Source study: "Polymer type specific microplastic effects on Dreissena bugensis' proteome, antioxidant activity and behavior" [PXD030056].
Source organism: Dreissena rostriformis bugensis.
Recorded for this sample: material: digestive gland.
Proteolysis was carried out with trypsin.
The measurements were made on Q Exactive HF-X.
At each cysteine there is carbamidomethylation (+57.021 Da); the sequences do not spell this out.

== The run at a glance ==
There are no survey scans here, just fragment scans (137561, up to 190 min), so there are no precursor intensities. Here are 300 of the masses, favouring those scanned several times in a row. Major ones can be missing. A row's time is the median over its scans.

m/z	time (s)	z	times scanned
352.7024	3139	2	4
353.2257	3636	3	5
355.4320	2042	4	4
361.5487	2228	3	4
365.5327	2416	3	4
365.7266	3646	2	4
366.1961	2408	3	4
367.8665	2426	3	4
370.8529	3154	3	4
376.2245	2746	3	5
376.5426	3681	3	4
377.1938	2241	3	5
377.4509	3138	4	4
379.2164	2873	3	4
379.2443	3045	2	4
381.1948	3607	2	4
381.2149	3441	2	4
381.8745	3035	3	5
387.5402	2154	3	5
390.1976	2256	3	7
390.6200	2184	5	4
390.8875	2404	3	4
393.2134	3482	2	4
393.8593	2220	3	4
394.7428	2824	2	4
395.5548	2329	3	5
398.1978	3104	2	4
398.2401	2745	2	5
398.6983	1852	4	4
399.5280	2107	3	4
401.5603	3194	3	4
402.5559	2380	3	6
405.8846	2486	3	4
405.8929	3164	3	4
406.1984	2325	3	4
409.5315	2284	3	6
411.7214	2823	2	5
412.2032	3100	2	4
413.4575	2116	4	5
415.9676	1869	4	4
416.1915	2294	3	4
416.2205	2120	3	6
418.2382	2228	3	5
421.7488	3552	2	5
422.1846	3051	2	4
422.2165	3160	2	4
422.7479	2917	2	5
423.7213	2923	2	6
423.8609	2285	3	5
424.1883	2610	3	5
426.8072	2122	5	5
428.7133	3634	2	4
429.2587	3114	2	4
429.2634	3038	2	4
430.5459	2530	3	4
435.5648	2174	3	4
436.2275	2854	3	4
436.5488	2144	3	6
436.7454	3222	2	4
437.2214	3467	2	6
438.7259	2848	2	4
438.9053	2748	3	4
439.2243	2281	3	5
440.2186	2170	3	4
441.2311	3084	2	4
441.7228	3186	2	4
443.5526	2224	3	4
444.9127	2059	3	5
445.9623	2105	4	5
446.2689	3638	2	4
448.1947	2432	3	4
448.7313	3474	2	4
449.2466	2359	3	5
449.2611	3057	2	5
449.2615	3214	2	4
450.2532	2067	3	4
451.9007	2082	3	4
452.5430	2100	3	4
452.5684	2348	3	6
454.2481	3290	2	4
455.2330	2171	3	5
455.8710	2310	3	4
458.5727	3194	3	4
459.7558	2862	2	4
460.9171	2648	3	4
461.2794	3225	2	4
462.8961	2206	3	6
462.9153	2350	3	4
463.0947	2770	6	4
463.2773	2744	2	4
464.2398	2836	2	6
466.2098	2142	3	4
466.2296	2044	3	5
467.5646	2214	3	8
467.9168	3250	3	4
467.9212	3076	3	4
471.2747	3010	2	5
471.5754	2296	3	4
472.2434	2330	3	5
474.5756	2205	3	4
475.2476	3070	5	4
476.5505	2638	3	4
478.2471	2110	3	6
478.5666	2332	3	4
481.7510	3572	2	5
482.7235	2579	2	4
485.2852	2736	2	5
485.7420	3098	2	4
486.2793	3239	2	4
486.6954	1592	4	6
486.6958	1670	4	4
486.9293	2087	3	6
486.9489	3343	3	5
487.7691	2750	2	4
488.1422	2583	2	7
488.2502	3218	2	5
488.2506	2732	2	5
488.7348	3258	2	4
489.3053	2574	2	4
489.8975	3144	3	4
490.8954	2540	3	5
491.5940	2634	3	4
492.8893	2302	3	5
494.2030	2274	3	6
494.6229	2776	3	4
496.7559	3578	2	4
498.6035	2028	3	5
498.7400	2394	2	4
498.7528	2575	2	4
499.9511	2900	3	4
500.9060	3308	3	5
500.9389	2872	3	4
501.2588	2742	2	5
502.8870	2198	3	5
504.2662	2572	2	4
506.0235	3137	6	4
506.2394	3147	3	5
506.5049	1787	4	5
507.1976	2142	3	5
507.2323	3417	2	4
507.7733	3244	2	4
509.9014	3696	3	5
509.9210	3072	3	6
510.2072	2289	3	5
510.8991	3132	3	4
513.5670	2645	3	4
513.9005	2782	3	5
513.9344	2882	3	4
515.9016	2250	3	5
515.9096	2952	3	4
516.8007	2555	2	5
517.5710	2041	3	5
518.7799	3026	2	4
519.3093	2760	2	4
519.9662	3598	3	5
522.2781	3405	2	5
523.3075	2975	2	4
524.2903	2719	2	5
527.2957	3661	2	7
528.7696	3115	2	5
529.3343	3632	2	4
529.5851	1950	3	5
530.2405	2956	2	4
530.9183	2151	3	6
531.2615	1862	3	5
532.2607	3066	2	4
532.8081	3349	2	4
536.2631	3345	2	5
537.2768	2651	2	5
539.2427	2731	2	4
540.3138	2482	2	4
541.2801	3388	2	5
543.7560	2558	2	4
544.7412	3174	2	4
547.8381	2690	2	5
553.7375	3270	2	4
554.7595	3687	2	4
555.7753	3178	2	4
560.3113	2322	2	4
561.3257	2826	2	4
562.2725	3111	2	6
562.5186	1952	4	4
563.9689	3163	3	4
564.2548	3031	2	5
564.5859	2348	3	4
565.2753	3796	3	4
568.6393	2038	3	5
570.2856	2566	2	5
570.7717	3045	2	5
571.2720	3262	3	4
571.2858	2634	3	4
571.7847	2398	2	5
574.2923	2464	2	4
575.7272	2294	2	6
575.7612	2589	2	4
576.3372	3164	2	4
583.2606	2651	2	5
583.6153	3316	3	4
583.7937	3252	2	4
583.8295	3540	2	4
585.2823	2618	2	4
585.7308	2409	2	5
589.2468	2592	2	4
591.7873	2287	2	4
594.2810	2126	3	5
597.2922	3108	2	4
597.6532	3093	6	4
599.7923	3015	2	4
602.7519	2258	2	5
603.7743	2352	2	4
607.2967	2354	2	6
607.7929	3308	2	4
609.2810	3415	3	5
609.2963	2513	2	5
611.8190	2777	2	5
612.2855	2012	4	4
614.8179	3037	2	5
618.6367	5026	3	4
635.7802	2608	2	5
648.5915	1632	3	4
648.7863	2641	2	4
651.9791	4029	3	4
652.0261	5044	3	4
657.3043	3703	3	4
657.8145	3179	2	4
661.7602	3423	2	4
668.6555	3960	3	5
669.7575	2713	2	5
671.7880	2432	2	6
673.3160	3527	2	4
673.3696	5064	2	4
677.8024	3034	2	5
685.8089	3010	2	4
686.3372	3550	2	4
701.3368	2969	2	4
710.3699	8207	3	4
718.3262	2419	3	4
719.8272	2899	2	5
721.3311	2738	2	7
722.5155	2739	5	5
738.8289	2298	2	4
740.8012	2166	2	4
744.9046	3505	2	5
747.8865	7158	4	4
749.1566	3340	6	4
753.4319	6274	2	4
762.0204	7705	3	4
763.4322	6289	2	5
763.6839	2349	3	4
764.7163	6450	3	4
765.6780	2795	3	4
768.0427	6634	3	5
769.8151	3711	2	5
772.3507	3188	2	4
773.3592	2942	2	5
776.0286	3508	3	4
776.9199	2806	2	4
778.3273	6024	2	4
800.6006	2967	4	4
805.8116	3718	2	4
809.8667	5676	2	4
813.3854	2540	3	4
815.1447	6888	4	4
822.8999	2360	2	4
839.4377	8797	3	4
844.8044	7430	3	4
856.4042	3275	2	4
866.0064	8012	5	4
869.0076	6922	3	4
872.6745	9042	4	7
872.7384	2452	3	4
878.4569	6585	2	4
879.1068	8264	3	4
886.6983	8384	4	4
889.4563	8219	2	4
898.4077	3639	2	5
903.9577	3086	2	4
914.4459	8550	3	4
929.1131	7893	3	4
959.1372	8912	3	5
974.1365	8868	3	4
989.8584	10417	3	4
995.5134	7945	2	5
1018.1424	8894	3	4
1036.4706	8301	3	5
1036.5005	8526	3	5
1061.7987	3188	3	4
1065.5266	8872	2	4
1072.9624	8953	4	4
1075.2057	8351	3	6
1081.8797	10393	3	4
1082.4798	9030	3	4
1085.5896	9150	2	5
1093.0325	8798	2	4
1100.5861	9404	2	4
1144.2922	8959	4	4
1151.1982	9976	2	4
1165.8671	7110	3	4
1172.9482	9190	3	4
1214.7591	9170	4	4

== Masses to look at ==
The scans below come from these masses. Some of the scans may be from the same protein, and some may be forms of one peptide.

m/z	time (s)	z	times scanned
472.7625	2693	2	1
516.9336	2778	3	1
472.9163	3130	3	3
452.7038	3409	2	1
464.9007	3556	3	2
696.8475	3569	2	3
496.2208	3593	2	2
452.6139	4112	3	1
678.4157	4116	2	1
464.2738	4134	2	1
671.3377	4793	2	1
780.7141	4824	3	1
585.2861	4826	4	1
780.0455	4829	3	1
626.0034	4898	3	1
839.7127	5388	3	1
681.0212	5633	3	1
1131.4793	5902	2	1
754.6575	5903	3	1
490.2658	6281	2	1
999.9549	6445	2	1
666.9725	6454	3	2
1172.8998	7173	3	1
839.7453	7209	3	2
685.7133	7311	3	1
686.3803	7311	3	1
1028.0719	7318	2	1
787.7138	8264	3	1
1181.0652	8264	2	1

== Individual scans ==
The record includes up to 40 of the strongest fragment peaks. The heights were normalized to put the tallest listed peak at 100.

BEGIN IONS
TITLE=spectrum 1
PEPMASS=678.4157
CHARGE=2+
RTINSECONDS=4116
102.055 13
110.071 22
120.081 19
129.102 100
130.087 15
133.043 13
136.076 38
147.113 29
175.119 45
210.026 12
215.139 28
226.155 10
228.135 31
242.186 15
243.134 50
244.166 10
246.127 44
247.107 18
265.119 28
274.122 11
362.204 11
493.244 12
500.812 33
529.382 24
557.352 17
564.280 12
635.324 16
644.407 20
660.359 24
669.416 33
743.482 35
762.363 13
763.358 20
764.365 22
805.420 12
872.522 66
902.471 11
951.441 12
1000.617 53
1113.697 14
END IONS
Best hit: ELIKEVDIIKR
Estimated probability: 0.99
Other candidates: -
Protein: Tektin (DPMN_034403, A0A9D4M8L3, Dreissena polymorpha)
Annotation: 102.055 is a1, 175.119 is y1, 215.139 is a2, 242.186 is int IK, 243.134 is b2, 500.812 is y8++, 529.382 is y4, 557.352 is y9++, 644.407 is y5, 669.416 is precursor-H2O++, 743.482 is y6, 872.522 is y7, 1000.617 is y8, 1113.697 is y9

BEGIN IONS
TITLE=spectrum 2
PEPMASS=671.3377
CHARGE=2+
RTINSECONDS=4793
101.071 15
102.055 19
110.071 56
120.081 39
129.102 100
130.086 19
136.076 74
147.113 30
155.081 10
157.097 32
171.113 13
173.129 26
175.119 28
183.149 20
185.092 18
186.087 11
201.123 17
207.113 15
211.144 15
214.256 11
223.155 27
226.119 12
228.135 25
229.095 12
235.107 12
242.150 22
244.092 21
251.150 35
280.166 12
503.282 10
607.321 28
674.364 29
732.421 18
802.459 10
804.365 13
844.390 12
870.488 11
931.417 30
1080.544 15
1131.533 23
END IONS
Best hit: LPSISTMQSSYK
Estimated probability: 0.85
Other candidates: -
Protein: Tektin (DPMN_034403, A0A9D4M8L3, Dreissena polymorpha)
Annotation: 101.071 is imm(Q), 129.102 is y1-H2O, 130.086 is y1-NH3, 136.076 is imm(Y), 147.113 is y1, 183.149 is a2, 211.144 is b2, 280.166 is b3-H2O, 844.390 is y7, 931.417 is y8, 1131.533 is y10

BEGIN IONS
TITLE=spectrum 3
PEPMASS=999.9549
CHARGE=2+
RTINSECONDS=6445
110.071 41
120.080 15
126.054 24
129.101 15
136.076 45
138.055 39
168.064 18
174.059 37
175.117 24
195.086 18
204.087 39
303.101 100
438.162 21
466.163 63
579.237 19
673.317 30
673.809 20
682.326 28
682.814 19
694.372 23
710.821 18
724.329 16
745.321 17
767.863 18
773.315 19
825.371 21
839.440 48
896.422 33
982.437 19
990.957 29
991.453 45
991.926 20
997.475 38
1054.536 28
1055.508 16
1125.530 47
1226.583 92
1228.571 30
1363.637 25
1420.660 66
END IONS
Best hit: [Acetyl]-MEYLGHTQTATYMTGPR
Estimated probability: 0.99
Other candidates: -
Protein: Tektin (DPMN_034403, A0A9D4M8L3, Dreissena polymorpha)
Annotation: 110.071 is imm(H), 136.076 is imm(Y), 174.059 is b1, 175.117 is y1, 195.086 is int GH, 303.101 is b2, 438.162 is a3, 466.163 is b3, 673.317 is y12-H2O++, 673.809 is y12-NH3++, 682.326 is y12++, 710.821 is y13++, 773.315 is b6, 896.422 is y8, 990.957 is precursor-H2O++, 991.453 is precursor-NH3++, 997.475 is y9, 1125.530 is y10, 1226.583 is y11, 1363.637 is y12, 1420.660 is y13

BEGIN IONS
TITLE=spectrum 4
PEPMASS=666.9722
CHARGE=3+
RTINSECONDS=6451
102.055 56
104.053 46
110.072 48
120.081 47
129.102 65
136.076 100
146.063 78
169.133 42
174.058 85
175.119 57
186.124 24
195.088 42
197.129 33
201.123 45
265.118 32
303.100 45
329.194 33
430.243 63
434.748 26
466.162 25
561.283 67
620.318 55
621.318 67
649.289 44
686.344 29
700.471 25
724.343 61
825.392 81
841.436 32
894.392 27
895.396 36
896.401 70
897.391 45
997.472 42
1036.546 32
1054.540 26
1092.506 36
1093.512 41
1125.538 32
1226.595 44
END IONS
Same neutral mass as scan 3, at another charge and at about the same time. Recurring here: scan 3's b1, b2, b3, y1, y9, y10 and y11.
Best hit: [Acetyl]-MEYLGHTQTATYMTGPR
Estimated probability: 0.99
Other candidates: -
Protein: Tektin (DPMN_034403, A0A9D4M8L3, Dreissena polymorpha)
Annotation: 102.055 is imm(E), 104.053 is imm(M), 110.072 is imm(H), 136.076 is imm(Y), 146.063 is a1, 174.058 is b1, 175.119 is y1, 195.088 is int GH, 265.118 is int TY, 303.100 is b2, 329.194 is y3, 430.243 is y4, 466.162 is b3, 561.283 is y5, 724.343 is y6, 825.392 is y7, 997.472 is y9, 1125.538 is y10, 1226.595 is y11

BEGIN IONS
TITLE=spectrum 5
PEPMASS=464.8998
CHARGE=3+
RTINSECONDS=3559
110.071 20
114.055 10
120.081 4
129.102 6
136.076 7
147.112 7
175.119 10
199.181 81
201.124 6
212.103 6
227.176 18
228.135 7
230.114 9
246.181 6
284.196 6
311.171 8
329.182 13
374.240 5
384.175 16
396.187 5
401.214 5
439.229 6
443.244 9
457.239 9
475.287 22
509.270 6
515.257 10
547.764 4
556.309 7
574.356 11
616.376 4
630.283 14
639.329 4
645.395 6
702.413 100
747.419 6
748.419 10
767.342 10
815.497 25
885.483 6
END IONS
Best hit: QGIDLVHDNPER
Estimated probability: 0.99
Other candidates: -
Protein: Tektin (DPMN_034403, A0A9D4M8L3, Dreissena polymorpha)
Annotation: 110.071 is imm(H), 175.119 is y1, 384.175 is y6++, 396.187 is b4-H2O, 401.214 is y3, 509.270 is b5-H2O, 515.257 is y4, 547.764 is y9++, 630.283 is y5, 767.342 is y6
Looks chimeric with: ILGAVTQVK [z=2] - 147.112 is y1, 227.176 is b2, 246.181 is y2, 284.196 is b3, 374.240 is y3, 475.287 is y4, 574.356 is y5, 645.395 is y6, 702.413 is y7, 815.497 is y8

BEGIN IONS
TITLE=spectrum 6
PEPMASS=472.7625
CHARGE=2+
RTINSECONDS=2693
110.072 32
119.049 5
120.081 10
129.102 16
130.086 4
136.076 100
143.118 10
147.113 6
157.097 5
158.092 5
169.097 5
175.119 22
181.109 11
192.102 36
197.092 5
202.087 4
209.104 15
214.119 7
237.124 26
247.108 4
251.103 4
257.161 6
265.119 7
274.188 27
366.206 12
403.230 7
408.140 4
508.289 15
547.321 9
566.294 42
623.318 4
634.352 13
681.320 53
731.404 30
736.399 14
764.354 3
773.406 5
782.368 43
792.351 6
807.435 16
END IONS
Best hit: VNPSSALTR
Estimated probability: 0.99
Other candidates: -
Protein: Tektin (DPMN_034403, A0A9D4M8L3, Dreissena polymorpha)
Annotation: 158.092 is y1-NH3, 175.119 is y1, 197.092 is b2-NH3, 214.119 is b2, 366.206 is y7++, 547.321 is y5, 634.352 is y6, 731.404 is y7
Looks chimeric with: YTDYEVR [z=2] - 265.119 is b2, 274.188 is y2, 403.230 is y3, 566.294 is y4, 681.320 is y5, 782.368 is y6

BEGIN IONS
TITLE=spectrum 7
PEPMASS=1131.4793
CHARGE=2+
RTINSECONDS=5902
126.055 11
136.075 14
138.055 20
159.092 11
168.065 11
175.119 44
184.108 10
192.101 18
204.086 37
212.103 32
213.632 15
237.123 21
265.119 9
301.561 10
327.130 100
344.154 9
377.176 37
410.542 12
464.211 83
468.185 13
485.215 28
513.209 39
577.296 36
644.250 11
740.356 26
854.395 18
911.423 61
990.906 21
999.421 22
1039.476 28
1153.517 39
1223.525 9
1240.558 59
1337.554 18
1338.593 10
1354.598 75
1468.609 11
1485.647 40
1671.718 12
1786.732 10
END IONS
Best hit: YTPNDWMNSNQGNYLSSDR
Estimated probability: 0.99
Other candidates: -
Protein: Tektin (DPMN_034403, A0A9D4M8L3, Dreissena polymorpha)
Annotation: 136.075 is imm(Y), 159.092 is imm(W), 175.119 is y1, 184.108 is int PN-CO, 212.103 is int PN, 237.123 is a2, 265.119 is b2, 327.130 is int PND, 344.154 is b3-H2O, 377.176 is y3, 464.211 is y4, 513.209 is int PNDW, 577.296 is y5, 644.250 is int PNDWM, 740.356 is y6, 854.395 is y7, 911.423 is y8, 990.906 is y17-NH3++, 999.421 is y17++, 1039.476 is y9, 1153.517 is y10, 1223.525 is y11-NH3, 1240.558 is y11, 1337.554 is y12-NH3, 1354.598 is y12, 1468.609 is y13-NH3, 1485.647 is y13, 1671.718 is y14, 1786.732 is y15

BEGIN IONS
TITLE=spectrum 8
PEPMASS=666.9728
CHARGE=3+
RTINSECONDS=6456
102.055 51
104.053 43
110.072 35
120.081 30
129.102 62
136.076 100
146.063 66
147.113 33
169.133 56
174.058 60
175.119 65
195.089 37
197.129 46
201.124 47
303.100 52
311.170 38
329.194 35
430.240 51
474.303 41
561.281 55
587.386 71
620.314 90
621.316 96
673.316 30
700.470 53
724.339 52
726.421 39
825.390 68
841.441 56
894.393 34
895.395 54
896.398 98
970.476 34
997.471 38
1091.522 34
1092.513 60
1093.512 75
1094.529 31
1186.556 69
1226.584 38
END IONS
Same neutral mass as scan 3, in a different charge state and at about the same time. The peaks in common include scan 3's b1, b2, y1, y9 and y11.
Best hit: [Acetyl]-MEYLGHTQTATYMTGPR
Estimated probability: 0.99
Other candidates: -
Protein: Tektin (DPMN_034403, A0A9D4M8L3, Dreissena polymorpha)
Annotation: 102.055 is imm(E), 104.053 is imm(M), 110.072 is imm(H), 136.076 is imm(Y), 146.063 is a1, 174.058 is b1, 175.119 is y1, 303.100 is b2, 329.194 is y3, 430.240 is y4, 561.281 is y5, 673.316 is y12-H2O++, 724.339 is y6, 825.390 is y7, 997.471 is y9, 1226.584 is y11

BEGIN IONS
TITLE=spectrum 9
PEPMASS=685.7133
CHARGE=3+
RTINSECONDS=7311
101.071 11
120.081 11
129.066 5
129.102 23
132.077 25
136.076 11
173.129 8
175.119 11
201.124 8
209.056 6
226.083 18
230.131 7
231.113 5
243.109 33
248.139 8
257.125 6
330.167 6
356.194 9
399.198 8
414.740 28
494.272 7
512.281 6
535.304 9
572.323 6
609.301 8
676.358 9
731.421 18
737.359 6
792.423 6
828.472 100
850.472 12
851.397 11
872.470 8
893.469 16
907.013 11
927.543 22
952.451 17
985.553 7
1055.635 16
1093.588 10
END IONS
Best hit: NQLSELDSIKVPPVFAAAR
Estimated probability: 0.90
Other candidates: -
Protein: Tektin (DPMN_034403, A0A9D4M8L3, Dreissena polymorpha)
Annotation: 101.071 is imm(Q), 120.081 is imm(F), 173.129 is int LS-CO, 175.119 is y1, 201.124 is int LS, 226.083 is b2-NH3, 243.109 is b2, 330.167 is int LSE, 356.194 is b3, 414.740 is y8++, 535.304 is y5, 731.421 is y7, 828.472 is y8, 850.472 is y16++, 907.013 is y17++, 927.543 is y9, 1055.635 is y10
Looks chimeric with: GAQAAIVVYDITNQDTFAR [z=3] - 129.066 is b2, 257.125 is b3, 399.198 is b5, 494.272 is y4, 512.281 is b6, 609.301 is y5, 737.359 is y6, 851.397 is y7, 952.451 is y8

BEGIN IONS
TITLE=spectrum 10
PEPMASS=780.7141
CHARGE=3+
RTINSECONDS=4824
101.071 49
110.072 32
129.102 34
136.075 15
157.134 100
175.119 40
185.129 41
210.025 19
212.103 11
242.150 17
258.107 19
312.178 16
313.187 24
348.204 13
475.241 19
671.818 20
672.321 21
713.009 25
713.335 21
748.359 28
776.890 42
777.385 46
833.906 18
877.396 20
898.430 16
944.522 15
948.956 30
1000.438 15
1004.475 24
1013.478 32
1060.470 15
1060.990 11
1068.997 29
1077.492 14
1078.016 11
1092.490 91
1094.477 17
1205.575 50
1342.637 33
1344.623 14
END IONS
Best hit: ALQETENPLHISQECLYHR picked at isotope +2
Estimated probability: 0.99
Other candidates: -
Protein: Tektin (DPMN_034403, A0A9D4M8L3, Dreissena polymorpha)
Annotation: 101.071 is imm(Q), 110.072 is imm(H), 136.075 is imm(Y), 157.134 is a2, 175.119 is y1, 185.129 is b2, 212.103 is int NP, 242.150 is int LQ, 258.107 is int QE, 312.178 is y2, 313.187 is b3, 348.204 is int PLH, 475.241 is y3, 671.818 is y10++, 672.321 is b6, 748.359 is y5, 776.890 is y12++, 777.385 is y12++ isotope, 833.906 is y13++, 877.396 is y6, 898.430 is y14++, 948.956 is y15++, 1004.475 is y16-H2O++, 1013.478 is y16++, 1068.997 is y17-NH3++, 1092.490 is y8, 1205.575 is y9, 1342.637 is y10

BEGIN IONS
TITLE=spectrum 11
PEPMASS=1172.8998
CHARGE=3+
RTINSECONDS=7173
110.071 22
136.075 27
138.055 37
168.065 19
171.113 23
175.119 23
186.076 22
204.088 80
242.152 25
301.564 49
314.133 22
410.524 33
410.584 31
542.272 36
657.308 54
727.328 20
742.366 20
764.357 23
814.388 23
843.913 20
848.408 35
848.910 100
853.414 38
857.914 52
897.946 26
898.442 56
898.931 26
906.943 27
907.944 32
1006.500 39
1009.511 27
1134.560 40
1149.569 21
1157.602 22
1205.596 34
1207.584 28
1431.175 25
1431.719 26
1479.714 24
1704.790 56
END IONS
Best hit: GIAYHN[Deamidated]GVERVDNTVSVPESWAQFTNNNIQR
Estimated probability: 0.50
Other candidates: GIAYHNGVERVDN[Deamidated]TVSVPESWAQFTNNNIQR (0.25)
The fragments leave the site open.
Protein: Tektin (DPMN_034403, A0A9D4M8L3, Dreissena polymorpha), if the peptide is right
Annotation under the best match: 110.071 is imm(H), 136.075 is imm(Y), 171.113 is b2, 175.119 is y1, 242.152 is b3, 314.133 is int PES, 542.272 is b5, 657.308 is b6, 764.357 is b14++, 843.913 is y14-H2O++, 848.408 is b16-H2O++, 848.910 is b16-NH3++, 897.946 is b17-H2O++, 898.442 is b17-NH3++, 906.943 is b17++, 1006.500 is y8, 1134.560 is y9, 1205.596 is y10, 1479.714 is y26-NH3++, 1704.790 is y14

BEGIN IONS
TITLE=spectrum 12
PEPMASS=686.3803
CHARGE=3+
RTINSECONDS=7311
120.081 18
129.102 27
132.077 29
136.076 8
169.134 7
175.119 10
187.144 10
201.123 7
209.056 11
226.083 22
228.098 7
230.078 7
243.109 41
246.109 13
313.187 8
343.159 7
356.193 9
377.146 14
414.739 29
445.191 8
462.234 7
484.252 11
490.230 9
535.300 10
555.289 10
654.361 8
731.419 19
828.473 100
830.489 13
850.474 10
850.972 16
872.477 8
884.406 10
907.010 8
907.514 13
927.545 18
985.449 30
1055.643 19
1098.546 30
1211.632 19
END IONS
Best hit: NQLSELDSIKVPPVFAAAR picked at isotope +2
Estimated probability: 0.90
Other candidates: -
Protein: Tektin (DPMN_034403, A0A9D4M8L3, Dreissena polymorpha)
Annotation: 120.081 is imm(F), 175.119 is y1, 201.123 is int LS, 226.083 is b2-NH3, 243.109 is b2, 356.193 is b3, 414.739 is y8++, 445.191 is int SELD, 535.300 is y5, 731.419 is y7, 828.473 is y8, 850.474 is y16++, 850.972 is y16++ isotope, 907.010 is y17++, 907.514 is y17++ isotope, 927.545 is y9, 1055.643 is y10

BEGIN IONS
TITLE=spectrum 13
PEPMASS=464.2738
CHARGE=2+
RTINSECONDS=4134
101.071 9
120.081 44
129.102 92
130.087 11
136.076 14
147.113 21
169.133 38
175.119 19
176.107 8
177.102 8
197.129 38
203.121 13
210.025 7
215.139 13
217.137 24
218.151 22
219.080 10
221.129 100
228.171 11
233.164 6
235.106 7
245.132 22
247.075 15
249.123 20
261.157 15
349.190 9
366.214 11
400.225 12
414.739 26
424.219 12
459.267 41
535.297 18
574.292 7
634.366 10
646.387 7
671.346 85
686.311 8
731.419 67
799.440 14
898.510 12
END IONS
Compared with scan 9, this peptide measures about 1127.59 Da lighter. The peaks in common include scan 9's y1, y5, y7 and y8++.
Best hit: VPPVFAAAR
Estimated probability: 0.99
Other candidates: -
Protein: Tektin (DPMN_034403, A0A9D4M8L3, Dreissena polymorpha)
Annotation: 120.081 is imm(F), 169.133 is a2, 175.119 is y1, 197.129 is b2, 366.214 is y7++, 414.739 is y8++, 535.297 is y5, 634.366 is y6, 731.419 is y7
Looks chimeric with: TFIMVKPDGVQR [z=3] - 249.123 is b2, 459.267 is y4, 574.292 is y5, 671.346 is y6, 799.440 is y7, 898.510 is y8

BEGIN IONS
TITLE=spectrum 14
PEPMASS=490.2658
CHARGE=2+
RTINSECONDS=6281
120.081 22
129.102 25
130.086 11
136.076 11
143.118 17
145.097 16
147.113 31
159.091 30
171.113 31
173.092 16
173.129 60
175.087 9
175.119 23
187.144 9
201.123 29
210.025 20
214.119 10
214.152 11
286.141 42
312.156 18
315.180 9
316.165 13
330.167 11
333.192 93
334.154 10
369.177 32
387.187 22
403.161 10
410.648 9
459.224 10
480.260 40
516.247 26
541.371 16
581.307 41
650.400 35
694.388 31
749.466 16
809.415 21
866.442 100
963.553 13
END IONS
Best hit: IGDITFWK
Estimated probability: 0.99
Other candidates: -
Protein: Tektin (DPMN_034403, A0A9D4M8L3, Dreissena polymorpha)
Annotation: 120.081 is imm(F), 129.102 is y1-H2O, 130.086 is y1-NH3, 143.118 is a2, 147.113 is y1, 159.091 is imm(W), 171.113 is b2, 286.141 is b3, 312.156 is int DIT-H2O, 315.180 is y2-H2O, 316.165 is y2-NH3, 330.167 is int DIT, 333.192 is y2, 334.154 is int FW, 387.187 is int GDIT, 480.260 is y3, 581.307 is y4, 694.388 is y5, 809.415 is y6, 866.442 is y7

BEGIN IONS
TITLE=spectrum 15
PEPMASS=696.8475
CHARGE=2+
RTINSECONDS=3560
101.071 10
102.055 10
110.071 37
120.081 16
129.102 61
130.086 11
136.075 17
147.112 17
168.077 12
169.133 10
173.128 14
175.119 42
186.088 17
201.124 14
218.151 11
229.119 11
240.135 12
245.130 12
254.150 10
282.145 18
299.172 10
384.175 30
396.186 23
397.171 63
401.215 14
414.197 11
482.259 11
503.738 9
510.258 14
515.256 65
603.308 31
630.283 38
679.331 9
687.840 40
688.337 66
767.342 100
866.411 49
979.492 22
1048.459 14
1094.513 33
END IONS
The same neutral mass as scan 5, at another charge and at about the same time. Shared peaks include that scan's y1, y3, y4, y5, y6 and y6++.
Best hit: QGIDLVHDNPER
Estimated probability: 0.99
Other candidates: -
Protein: Tektin (DPMN_034403, A0A9D4M8L3, Dreissena polymorpha)
Annotation: 101.071 is a1, 102.055 is imm(E), 110.071 is imm(H), 168.077 is b2-H2O, 175.119 is y1, 186.088 is b2, 201.124 is int ID-CO, 229.119 is int ID, 282.145 is b3-NH3, 299.172 is b3, 384.175 is y6++, 396.186 is b4-H2O, 397.171 is b4-NH3, 401.215 is y3, 414.197 is b4, 510.258 is b5-NH3, 515.256 is y4, 630.283 is y5, 687.840 is precursor-H2O++, 688.337 is precursor-NH3++, 767.342 is y6, 866.411 is y7, 979.492 is y8, 1094.513 is y9

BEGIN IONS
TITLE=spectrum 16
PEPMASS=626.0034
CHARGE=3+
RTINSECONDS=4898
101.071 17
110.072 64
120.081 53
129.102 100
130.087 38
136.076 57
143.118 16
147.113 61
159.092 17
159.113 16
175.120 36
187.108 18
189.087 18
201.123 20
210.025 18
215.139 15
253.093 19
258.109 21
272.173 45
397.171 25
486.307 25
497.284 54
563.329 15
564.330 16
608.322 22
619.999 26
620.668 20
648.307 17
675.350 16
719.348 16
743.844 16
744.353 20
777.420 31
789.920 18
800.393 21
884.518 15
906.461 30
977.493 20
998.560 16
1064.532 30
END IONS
Best hit: QGIDLVHDNPERELIK
Estimated probability: 0.90
Other candidates: -
Protein: Tektin (DPMN_034403, A0A9D4M8L3, Dreissena polymorpha)
Annotation: 101.071 is a1, 110.072 is imm(H), 129.102 is y1-H2O, 130.087 is y1-NH3, 147.113 is y1, 397.171 is b4-NH3, 619.999 is precursor-H2O+++, 675.350 is y11++, 743.844 is b13-NH3++, 800.393 is b14-NH3++, 884.518 is y7, 998.560 is y8

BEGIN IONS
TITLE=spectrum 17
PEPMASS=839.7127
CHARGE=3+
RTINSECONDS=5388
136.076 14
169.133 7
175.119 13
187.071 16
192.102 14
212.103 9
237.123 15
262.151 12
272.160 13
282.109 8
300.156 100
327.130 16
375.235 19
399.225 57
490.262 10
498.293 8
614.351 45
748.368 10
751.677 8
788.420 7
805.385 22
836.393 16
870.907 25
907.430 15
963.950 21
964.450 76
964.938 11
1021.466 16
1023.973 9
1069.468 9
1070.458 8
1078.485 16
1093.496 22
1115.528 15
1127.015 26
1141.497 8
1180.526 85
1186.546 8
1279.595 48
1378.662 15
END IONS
Best hit: YTPNDWMNSNQGNYLSSDRVR
Estimated probability: 0.90
Other candidates: -
Protein: Tektin (DPMN_034403, A0A9D4M8L3, Dreissena polymorpha)
Annotation: 136.076 is imm(Y), 175.119 is y1, 237.123 is a2, 327.130 is int PND, 748.368 is y13++, 751.677 is y19+++, 805.385 is y14++, 870.907 is y15++, 963.950 is y16++, 1021.466 is y17++, 1069.468 is y18-H2O++, 1078.485 is y18++, 1127.015 is y19++
Looks chimeric with: DAIVVSEGANTMDISR [z=2] - 187.071 is b2, 262.151 is y2, 300.156 is b3, 375.235 is y3, 399.225 is b4, 490.262 is y4, 498.293 is b5, 836.393 is y7, 907.430 is y8, 964.450 is y9, 1093.496 is y10, 1180.526 is y11, 1279.595 is y12, 1378.662 is y13

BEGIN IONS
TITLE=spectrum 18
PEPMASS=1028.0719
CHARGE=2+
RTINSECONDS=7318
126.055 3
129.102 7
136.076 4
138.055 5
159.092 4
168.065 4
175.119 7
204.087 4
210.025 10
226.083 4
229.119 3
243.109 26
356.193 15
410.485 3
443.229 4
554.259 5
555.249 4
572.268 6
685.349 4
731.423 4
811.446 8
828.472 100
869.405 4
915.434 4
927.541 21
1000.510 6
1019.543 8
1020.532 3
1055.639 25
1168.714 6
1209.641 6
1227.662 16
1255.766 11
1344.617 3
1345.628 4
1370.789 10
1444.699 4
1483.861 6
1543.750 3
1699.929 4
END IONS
Same neutral mass as scan 9, in a different charge state and at about the same time. The peaks in common include that scan's b2, b3, y1, y7, y8, y9 and y10.
Best hit: NQLSELDSIKVPPVFAAAR
Estimated probability: 0.90
Other candidates: -
Protein: Tektin (DPMN_034403, A0A9D4M8L3, Dreissena polymorpha)
Annotation: 175.119 is y1, 226.083 is b2-NH3, 229.119 is int LD, 243.109 is b2, 356.193 is b3, 443.229 is b4, 554.259 is b5-H2O, 555.249 is b5-NH3, 572.268 is b5, 685.349 is b6, 731.423 is y7, 811.446 is y8-NH3, 828.472 is y8, 869.405 is b8-H2O, 927.541 is y9, 1000.510 is b9, 1019.543 is precursor-NH3++, 1055.639 is y10, 1168.714 is y11, 1209.641 is b11-H2O, 1227.662 is b11, 1255.766 is y12, 1370.789 is y13, 1483.861 is y14, 1699.929 is y16

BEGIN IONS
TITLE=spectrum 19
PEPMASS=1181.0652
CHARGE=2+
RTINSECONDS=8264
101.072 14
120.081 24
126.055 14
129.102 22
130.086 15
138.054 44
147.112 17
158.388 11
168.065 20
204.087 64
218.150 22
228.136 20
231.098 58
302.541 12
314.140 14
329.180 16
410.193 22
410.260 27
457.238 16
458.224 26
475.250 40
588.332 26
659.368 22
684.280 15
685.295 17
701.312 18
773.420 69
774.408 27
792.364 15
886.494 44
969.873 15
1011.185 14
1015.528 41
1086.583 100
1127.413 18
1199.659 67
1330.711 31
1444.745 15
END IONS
Best hit: TELNNETDNMIAEINALQEAK
Estimated probability: 0.99
Other candidates: -
Protein: Tektin (DPMN_034403, A0A9D4M8L3, Dreissena polymorpha)
Annotation: 101.072 is imm(Q), 129.102 is y1-H2O, 130.086 is y1-NH3, 147.112 is y1, 218.150 is y2, 228.136 is int LN, 231.098 is b2, 329.180 is y3-H2O, 457.238 is y4-H2O, 458.224 is b4, 475.250 is y4, 588.332 is y5, 659.368 is y6, 684.280 is b6-NH3, 701.312 is b6, 773.420 is y7, 886.494 is y8, 1015.528 is y9, 1086.583 is y10, 1199.659 is y11, 1330.711 is y12, 1444.745 is y13

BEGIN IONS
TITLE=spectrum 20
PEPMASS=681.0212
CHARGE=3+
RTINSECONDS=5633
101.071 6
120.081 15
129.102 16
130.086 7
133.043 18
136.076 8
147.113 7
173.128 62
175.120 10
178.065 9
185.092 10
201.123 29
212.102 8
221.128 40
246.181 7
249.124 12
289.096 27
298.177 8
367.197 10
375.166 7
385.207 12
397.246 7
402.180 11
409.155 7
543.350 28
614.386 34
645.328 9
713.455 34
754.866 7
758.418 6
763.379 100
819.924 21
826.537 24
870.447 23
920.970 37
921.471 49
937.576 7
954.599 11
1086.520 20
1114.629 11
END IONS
Best hit: SLTTLPWRPSTYYQTAR
Estimated probability: 0.90
Other candidates: -
Protein: Tektin (DPMN_034403, A0A9D4M8L3, Dreissena polymorpha)
Annotation: 101.071 is imm(Q), 136.076 is imm(Y), 173.128 is a2, 175.120 is y1, 185.092 is int PS, 201.123 is b2, 385.207 is b4-H2O, 754.866 is y12-NH3++, 763.379 is y12++, 819.924 is y13++, 870.447 is y14++, 920.970 is y15++, 921.471 is y15++ isotope, 1086.520 is y9
Looks chimeric with: TFCQLVAPTVVK [z=2] - 147.113 is y1, 246.181 is y2, 249.124 is b2, 409.155 is b3, 543.350 is y5, 614.386 is y6, 713.455 is y7, 826.537 is y8, 954.599 is y9, 1114.629 is y10

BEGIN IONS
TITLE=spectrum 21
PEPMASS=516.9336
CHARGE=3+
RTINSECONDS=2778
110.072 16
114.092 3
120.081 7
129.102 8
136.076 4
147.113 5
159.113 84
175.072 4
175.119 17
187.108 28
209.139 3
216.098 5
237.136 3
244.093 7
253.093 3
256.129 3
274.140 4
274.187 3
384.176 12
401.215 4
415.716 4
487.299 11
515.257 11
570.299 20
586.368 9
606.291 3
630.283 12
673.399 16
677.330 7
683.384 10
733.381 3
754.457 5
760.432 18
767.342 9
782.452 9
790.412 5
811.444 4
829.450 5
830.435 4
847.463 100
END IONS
Relative to scan 15, the neutral mass is about 156.10 Da heavier. Recurring here: that scan's y1, y3, y4, y5, y6 and y6++. Moved by the same mass: scan 15's b4 to 570.299 (b5 here).
Best hit: RQGIDLVHDNPER
Estimated probability: 0.99
Other candidates: -
Protein: Tektin (DPMN_034403, A0A9D4M8L3, Dreissena polymorpha)
Annotation: 110.072 is imm(H), 175.119 is y1, 384.176 is y6++, 401.215 is y3, 515.257 is y4, 570.299 is b5, 630.283 is y5, 683.384 is b6, 754.457 is a7, 767.342 is y6, 782.452 is b7

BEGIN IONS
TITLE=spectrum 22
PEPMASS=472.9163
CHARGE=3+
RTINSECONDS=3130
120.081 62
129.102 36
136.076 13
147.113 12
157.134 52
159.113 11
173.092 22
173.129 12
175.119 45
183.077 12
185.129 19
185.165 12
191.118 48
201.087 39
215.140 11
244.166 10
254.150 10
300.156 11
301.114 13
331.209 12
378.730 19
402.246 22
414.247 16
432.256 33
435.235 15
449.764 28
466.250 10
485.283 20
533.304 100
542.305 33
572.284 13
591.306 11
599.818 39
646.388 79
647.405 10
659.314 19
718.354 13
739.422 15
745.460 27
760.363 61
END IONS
Best hit: AFDNAAAPSQLRR
Estimated probability: 0.99
Other candidates: -
Protein: Tektin (DPMN_034403, A0A9D4M8L3, Dreissena polymorpha)
Annotation: 120.081 is imm(F), 175.119 is y1, 191.118 is a2, 301.114 is int DNA, 378.730 is y6++, 414.247 is y7++, 449.764 is y8++, 485.283 is y9++, 533.304 is y10-H2O++, 542.305 is y10++, 591.306 is y11-NH3++, 599.818 is y11++, 739.422 is y6-NH3

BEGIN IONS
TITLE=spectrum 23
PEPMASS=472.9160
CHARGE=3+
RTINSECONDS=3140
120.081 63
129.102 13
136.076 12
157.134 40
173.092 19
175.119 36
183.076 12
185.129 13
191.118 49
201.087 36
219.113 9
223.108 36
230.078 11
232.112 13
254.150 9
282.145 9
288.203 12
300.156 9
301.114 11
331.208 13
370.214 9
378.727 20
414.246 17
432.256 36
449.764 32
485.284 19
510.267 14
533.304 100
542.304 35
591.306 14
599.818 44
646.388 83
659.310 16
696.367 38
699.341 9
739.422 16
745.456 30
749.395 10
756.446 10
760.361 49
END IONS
Same precursor as scan 22 and at about the same time. Shared peaks include that scan's y1, y6++, y7++, y8++, y9++, y10++ and y11++.
Best hit: AFDNAAAPSQLRR
Estimated probability: 0.99
Other candidates: -
Protein: Tektin (DPMN_034403, A0A9D4M8L3, Dreissena polymorpha)
Annotation: 120.081 is imm(F), 175.119 is y1, 191.118 is a2, 219.113 is b2, 230.078 is int DN, 301.114 is int DNA, 370.214 is y6-NH3++, 378.727 is y6++, 414.246 is y7++, 449.764 is y8++, 485.284 is y9++, 533.304 is y10-H2O++, 542.304 is y10++, 591.306 is y11-NH3++, 599.818 is y11++, 739.422 is y6-NH3, 756.446 is y6

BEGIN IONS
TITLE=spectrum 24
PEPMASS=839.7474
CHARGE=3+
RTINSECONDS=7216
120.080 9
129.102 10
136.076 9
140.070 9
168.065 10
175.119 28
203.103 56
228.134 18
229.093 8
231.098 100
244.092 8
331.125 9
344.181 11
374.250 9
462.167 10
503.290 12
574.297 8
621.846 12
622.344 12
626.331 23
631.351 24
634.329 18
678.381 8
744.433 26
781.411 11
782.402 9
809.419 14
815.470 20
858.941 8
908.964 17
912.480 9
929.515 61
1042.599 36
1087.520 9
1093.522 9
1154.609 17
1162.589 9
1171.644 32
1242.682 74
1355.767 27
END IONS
Compared with scan 19, this peptide measures about 156.10 Da heavier. Shared peaks include scan 19's b2. Moved by the same mass: scan 19's y2 to 374.250 (y3 here), y4 to 631.351 (y5 here), y5 to 744.433 (y6 here), y6 to 815.470 (y7 here), y7 to 929.515 (y8 here).
Best hit: TELNNETDNMIAEINALQEAKR
Estimated probability: 0.99
Other candidates: -
Protein: Tektin (DPMN_034403, A0A9D4M8L3, Dreissena polymorpha)
Annotation: 175.119 is y1, 203.103 is a2, 228.134 is int LN, 229.093 is int NN, 231.098 is b2, 244.092 is int NE, 331.125 is int TDN, 344.181 is b3, 374.250 is y3, 462.167 is int TDNM, 503.290 is y4, 621.846 is y11++, 622.344 is y11++ isotope, 631.351 is y5, 678.381 is y12++, 744.433 is y6, 815.470 is y7, 908.964 is y16++, 912.480 is y8-NH3, 929.515 is y8, 1042.599 is y9, 1087.520 is y19++, 1154.609 is y10-NH3, 1171.644 is y10, 1242.682 is y11, 1355.767 is y12

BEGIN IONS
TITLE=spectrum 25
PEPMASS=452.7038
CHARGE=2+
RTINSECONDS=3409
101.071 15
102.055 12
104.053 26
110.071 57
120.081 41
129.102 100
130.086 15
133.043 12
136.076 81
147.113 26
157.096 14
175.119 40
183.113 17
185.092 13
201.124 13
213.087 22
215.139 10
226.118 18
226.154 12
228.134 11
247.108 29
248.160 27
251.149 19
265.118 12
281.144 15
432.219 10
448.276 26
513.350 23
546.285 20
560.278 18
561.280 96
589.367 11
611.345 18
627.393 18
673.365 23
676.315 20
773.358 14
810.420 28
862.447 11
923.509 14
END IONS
Best hit: MPDPMSAR
Estimated probability: 0.95
Other candidates: -
Protein: Tektin (DPMN_034403, A0A9D4M8L3, Dreissena polymorpha)
Annotation: 104.053 is imm(M), 175.119 is y1, 281.144 is y5++, 561.280 is y5, 773.358 is y7

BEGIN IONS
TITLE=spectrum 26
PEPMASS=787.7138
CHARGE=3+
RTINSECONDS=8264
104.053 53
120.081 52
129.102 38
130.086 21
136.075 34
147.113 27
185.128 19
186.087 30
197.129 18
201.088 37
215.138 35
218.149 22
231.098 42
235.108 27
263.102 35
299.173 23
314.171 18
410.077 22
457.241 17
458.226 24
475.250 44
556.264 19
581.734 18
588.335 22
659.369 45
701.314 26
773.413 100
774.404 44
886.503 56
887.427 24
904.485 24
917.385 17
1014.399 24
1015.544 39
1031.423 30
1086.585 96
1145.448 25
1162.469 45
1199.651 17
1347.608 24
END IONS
The same neutral mass as scan 19, at another charge and at about the same time. The peaks in common include scan 19's y4, y5, y6, y7, y8, y9, y10 and y11.
Best hit: TELNNETDNMIAEINALQEAK
Estimated probability: 0.99
Other candidates: -
Protein: Tektin (DPMN_034403, A0A9D4M8L3, Dreissena polymorpha)
Annotation: 104.053 is imm(M), 129.102 is y1-H2O, 130.086 is y1-NH3, 147.113 is y1, 185.128 is int IA, 186.087 is int NA, 201.088 is int AE, 218.149 is y2, 231.098 is b2, 299.173 is int INA, 314.171 is int IAE, 457.241 is y4-H2O, 458.226 is b4, 475.250 is y4, 588.335 is y5, 659.369 is y6, 701.314 is b6, 773.413 is y7, 886.503 is y8, 917.385 is b8, 1014.399 is b9-NH3, 1015.544 is y9, 1031.423 is b9, 1086.585 is y10, 1145.448 is b10-NH3, 1162.469 is b10, 1199.651 is y11

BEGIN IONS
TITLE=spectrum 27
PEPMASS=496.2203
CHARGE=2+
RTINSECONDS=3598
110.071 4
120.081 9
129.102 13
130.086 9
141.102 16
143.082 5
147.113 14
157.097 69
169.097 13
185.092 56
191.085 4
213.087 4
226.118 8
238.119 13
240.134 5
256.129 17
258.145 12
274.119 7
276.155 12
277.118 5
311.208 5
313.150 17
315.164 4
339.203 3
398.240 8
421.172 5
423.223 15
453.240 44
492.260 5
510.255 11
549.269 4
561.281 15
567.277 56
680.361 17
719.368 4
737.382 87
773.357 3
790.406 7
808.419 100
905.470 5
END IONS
Best hit: SMPDPMSAR
Estimated probability: 0.50
Other candidates: -
Protein: Tektin (DPMN_034403, A0A9D4M8L3, Dreissena polymorpha), if the peptide is right
Annotation: 191.085 is a2, 561.281 is y5, 773.357 is y7
Looks chimeric with: SPAGIGSFEK [z=2] - 147.113 is y1, 185.092 is b2, 256.129 is b3, 276.155 is y2, 313.150 is b4, 423.223 is y3, 510.255 is y4, 567.277 is y5, 680.361 is y6, 737.382 is y7, 808.419 is y8, 905.470 is y9

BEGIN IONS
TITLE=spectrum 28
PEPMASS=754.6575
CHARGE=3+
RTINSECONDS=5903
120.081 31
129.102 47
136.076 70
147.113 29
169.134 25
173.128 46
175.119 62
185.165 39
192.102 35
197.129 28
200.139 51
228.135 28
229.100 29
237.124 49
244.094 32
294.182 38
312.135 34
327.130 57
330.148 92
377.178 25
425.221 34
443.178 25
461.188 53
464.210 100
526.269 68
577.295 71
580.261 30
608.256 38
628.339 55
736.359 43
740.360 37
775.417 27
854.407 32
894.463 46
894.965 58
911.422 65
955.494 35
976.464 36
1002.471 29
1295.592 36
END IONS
Same neutral mass as scan 7, in a different charge state and at about the same time. Recurring here: scan 7's y1, y3, y4, y5, y6, y7 and y8.
Best hit: YTPNDWMNSNQGNYLSSDR
Estimated probability: 0.90
Other candidates: -
Protein: Tektin (DPMN_034403, A0A9D4M8L3, Dreissena polymorpha)
Annotation: 136.076 is imm(Y), 175.119 is y1, 237.124 is a2, 327.130 is int PND, 377.178 is y3, 464.210 is y4, 577.295 is y5, 740.360 is y6, 854.407 is y7, 911.422 is y8

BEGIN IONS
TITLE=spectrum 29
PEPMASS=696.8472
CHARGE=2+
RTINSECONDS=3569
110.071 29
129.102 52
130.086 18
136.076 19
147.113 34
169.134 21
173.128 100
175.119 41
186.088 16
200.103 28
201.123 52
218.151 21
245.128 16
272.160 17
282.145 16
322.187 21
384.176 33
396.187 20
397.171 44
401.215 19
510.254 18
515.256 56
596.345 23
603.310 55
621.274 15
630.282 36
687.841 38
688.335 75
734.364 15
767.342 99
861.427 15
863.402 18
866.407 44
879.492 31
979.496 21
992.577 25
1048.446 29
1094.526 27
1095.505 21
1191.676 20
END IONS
Same precursor as scan 15 and at about the same time. Shared peaks include that scan's y3, y4, y5, y6, y6++, y7, y8 and y9.
Best hit: QGIDLVHDNPER
Estimated probability: 0.99
Other candidates: -
Protein: Tektin (DPMN_034403, A0A9D4M8L3, Dreissena polymorpha)
Annotation: 110.071 is imm(H), 175.119 is y1, 186.088 is b2, 282.145 is b3-NH3, 384.176 is y6++, 396.187 is b4-H2O, 397.171 is b4-NH3, 401.215 is y3, 510.254 is b5-NH3, 515.256 is y4, 630.282 is y5, 687.841 is precursor-H2O++, 688.335 is precursor-NH3++, 767.342 is y6, 866.407 is y7, 979.496 is y8, 1094.526 is y9

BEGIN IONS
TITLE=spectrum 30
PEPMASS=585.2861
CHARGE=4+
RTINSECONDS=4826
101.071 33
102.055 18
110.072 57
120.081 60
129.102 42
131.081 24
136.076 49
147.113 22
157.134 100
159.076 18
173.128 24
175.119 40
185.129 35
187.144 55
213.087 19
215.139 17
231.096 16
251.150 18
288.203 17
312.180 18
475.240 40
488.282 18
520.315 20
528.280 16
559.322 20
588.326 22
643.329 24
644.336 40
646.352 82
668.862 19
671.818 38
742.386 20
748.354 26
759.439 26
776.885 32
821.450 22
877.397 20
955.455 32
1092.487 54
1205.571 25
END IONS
Best hit: ALQETENPLHISQECLYHR
Estimated probability: 0.99
Other candidates: -
Protein: Tektin (DPMN_034403, A0A9D4M8L3, Dreissena polymorpha)
Annotation: 101.071 is imm(Q), 102.055 is imm(E), 110.072 is imm(H), 136.076 is imm(Y), 157.134 is a2, 175.119 is y1, 185.129 is b2, 213.087 is int ET-H2O, 231.096 is int ET, 251.150 is int LH, 312.180 is y2, 475.240 is y3, 588.326 is y4, 671.818 is y10++, 748.354 is y5, 776.885 is y12++, 877.397 is y6, 1092.487 is y8, 1205.571 is y9
Looks chimeric with: VFDKDGNGYISAAELR [z=3] - 288.203 is y2, 488.282 is y4, 559.322 is y5, 646.352 is y6, 759.439 is y7

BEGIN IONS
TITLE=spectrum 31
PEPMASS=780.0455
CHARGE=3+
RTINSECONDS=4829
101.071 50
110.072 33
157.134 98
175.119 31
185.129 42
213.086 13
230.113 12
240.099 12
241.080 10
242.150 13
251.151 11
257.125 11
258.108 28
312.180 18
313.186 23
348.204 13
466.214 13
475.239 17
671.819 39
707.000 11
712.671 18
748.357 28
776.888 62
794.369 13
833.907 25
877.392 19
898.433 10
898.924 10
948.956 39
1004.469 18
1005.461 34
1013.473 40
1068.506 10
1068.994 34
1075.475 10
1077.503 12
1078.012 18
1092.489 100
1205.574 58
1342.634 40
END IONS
Same neutral mass as scan 30, at another charge and at about the same time. Shared peaks include scan 30's y2, y3, y5, y6, y8, y9, y10++ and y12++.
Best hit: ALQETENPLHISQECLYHR
Estimated probability: 0.99
Other candidates: -
Protein: Tektin (DPMN_034403, A0A9D4M8L3, Dreissena polymorpha)
Annotation: 101.071 is imm(Q), 110.072 is imm(H), 157.134 is a2, 175.119 is y1, 185.129 is b2, 230.113 is int QE-CO, 240.099 is int QE-H2O, 242.150 is int LQ, 251.151 is int LH, 258.108 is int QE, 312.180 is y2, 313.186 is b3, 348.204 is int PLH, 475.239 is y3, 671.819 is y10++, 748.357 is y5, 776.888 is y12++, 833.907 is y13++, 877.392 is y6, 898.433 is y14++, 948.956 is y15++, 1004.469 is y16-H2O++, 1005.461 is y7, 1013.473 is y16++, 1068.506 is y17-H2O++, 1068.994 is y17-NH3++, 1075.475 is y8-NH3, 1077.503 is y17++, 1078.012 is y17++ isotope, 1092.489 is y8, 1205.574 is y9, 1342.634 is y10

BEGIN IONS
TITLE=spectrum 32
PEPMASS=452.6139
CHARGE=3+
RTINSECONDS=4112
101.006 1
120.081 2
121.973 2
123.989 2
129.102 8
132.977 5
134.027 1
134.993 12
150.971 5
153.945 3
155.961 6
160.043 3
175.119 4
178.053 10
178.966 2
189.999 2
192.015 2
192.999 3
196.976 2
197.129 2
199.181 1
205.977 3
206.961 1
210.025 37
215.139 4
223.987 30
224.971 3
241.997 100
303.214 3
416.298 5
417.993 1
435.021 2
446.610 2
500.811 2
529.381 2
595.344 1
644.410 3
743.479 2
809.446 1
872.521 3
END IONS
The same neutral mass as scan 1, in a different charge state and at about the same time. Shared peaks include that scan's y1, y4, y5, y6, y7 and y8++.
Best hit: ELIKEVDIIKR
Estimated probability: 0.90
Other candidates: -
Protein: Tektin (DPMN_034403, A0A9D4M8L3, Dreissena polymorpha)
Annotation: 175.119 is y1, 215.139 is a2, 303.214 is y2, 416.298 is y3, 446.610 is precursor-H2O+++, 500.811 is y8++, 529.381 is y4, 595.344 is b5-H2O, 644.410 is y5, 743.479 is y6, 809.446 is b7-H2O, 872.521 is y7

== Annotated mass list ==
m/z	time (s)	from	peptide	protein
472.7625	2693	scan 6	VNPSSALTR	Tektin (A0A9D4M8L3)
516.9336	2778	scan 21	RQGIDLVHDNPER	Tektin (A0A9D4M8L3)
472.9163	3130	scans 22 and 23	AFDNAAAPSQLRR	Tektin (A0A9D4M8L3)
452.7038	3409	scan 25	MPDPMSAR	Tektin (A0A9D4M8L3)
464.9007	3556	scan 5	QGIDLVHDNPER	Tektin (A0A9D4M8L3)
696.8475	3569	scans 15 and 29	QGIDLVHDNPER	Tektin (A0A9D4M8L3)
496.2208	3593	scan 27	SMPDPMSAR (uncertain)	Tektin (A0A9D4M8L3), if the peptide is right
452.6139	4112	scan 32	ELIKEVDIIKR	Tektin (A0A9D4M8L3)
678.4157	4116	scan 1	ELIKEVDIIKR	Tektin (A0A9D4M8L3)
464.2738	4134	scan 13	VPPVFAAAR	Tektin (A0A9D4M8L3)
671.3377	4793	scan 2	LPSISTMQSSYK	Tektin (A0A9D4M8L3)
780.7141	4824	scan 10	ALQETENPLHISQECLYHR picked at isotope +2	Tektin (A0A9D4M8L3)
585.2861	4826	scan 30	ALQETENPLHISQECLYHR	Tektin (A0A9D4M8L3)
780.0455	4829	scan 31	ALQETENPLHISQECLYHR	Tektin (A0A9D4M8L3)
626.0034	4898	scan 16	QGIDLVHDNPERELIK	Tektin (A0A9D4M8L3)
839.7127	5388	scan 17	YTPNDWMNSNQGNYLSSDRVR	Tektin (A0A9D4M8L3)
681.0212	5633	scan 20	SLTTLPWRPSTYYQTAR	Tektin (A0A9D4M8L3)
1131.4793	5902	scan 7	YTPNDWMNSNQGNYLSSDR	Tektin (A0A9D4M8L3)
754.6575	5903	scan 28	YTPNDWMNSNQGNYLSSDR	Tektin (A0A9D4M8L3)
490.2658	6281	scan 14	IGDITFWK	Tektin (A0A9D4M8L3)
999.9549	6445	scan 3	[Acetyl]-MEYLGHTQTATYMTGPR	Tektin (A0A9D4M8L3)
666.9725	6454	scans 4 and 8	[Acetyl]-MEYLGHTQTATYMTGPR	Tektin (A0A9D4M8L3)
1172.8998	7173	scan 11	GIAYHN[Deamidated]GVERVDNTVSVPESWAQFTNNNIQR (only a guess)	Tektin (A0A9D4M8L3), if the peptide is right
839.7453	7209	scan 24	TELNNETDNMIAEINALQEAKR	Tektin (A0A9D4M8L3)
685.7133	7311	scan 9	NQLSELDSIKVPPVFAAAR	Tektin (A0A9D4M8L3)
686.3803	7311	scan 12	NQLSELDSIKVPPVFAAAR picked at isotope +2	Tektin (A0A9D4M8L3)
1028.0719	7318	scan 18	NQLSELDSIKVPPVFAAAR	Tektin (A0A9D4M8L3)
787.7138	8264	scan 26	TELNNETDNMIAEINALQEAK	Tektin (A0A9D4M8L3)
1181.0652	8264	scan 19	TELNNETDNMIAEINALQEAK	Tektin (A0A9D4M8L3)

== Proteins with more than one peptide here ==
- Scans 1, 2, 3, 4, 5, 6, 7, 8, 9, 10, 12, 13, 14, 15, 16, 17, 18, 19, 20, 21, 22, 23, 24, 25, 26, 28, 29, 30, 31 and 32: 18 peptides of Tektin (DPMN_034403, A0A9D4M8L3, Dreissena polymorpha). These scans cover residues 1-17, 27-77, 79-105, 112-132, 168-197, 202-220 and 223-246 of its 507 residues. Scans 11 and 27 may belong here too.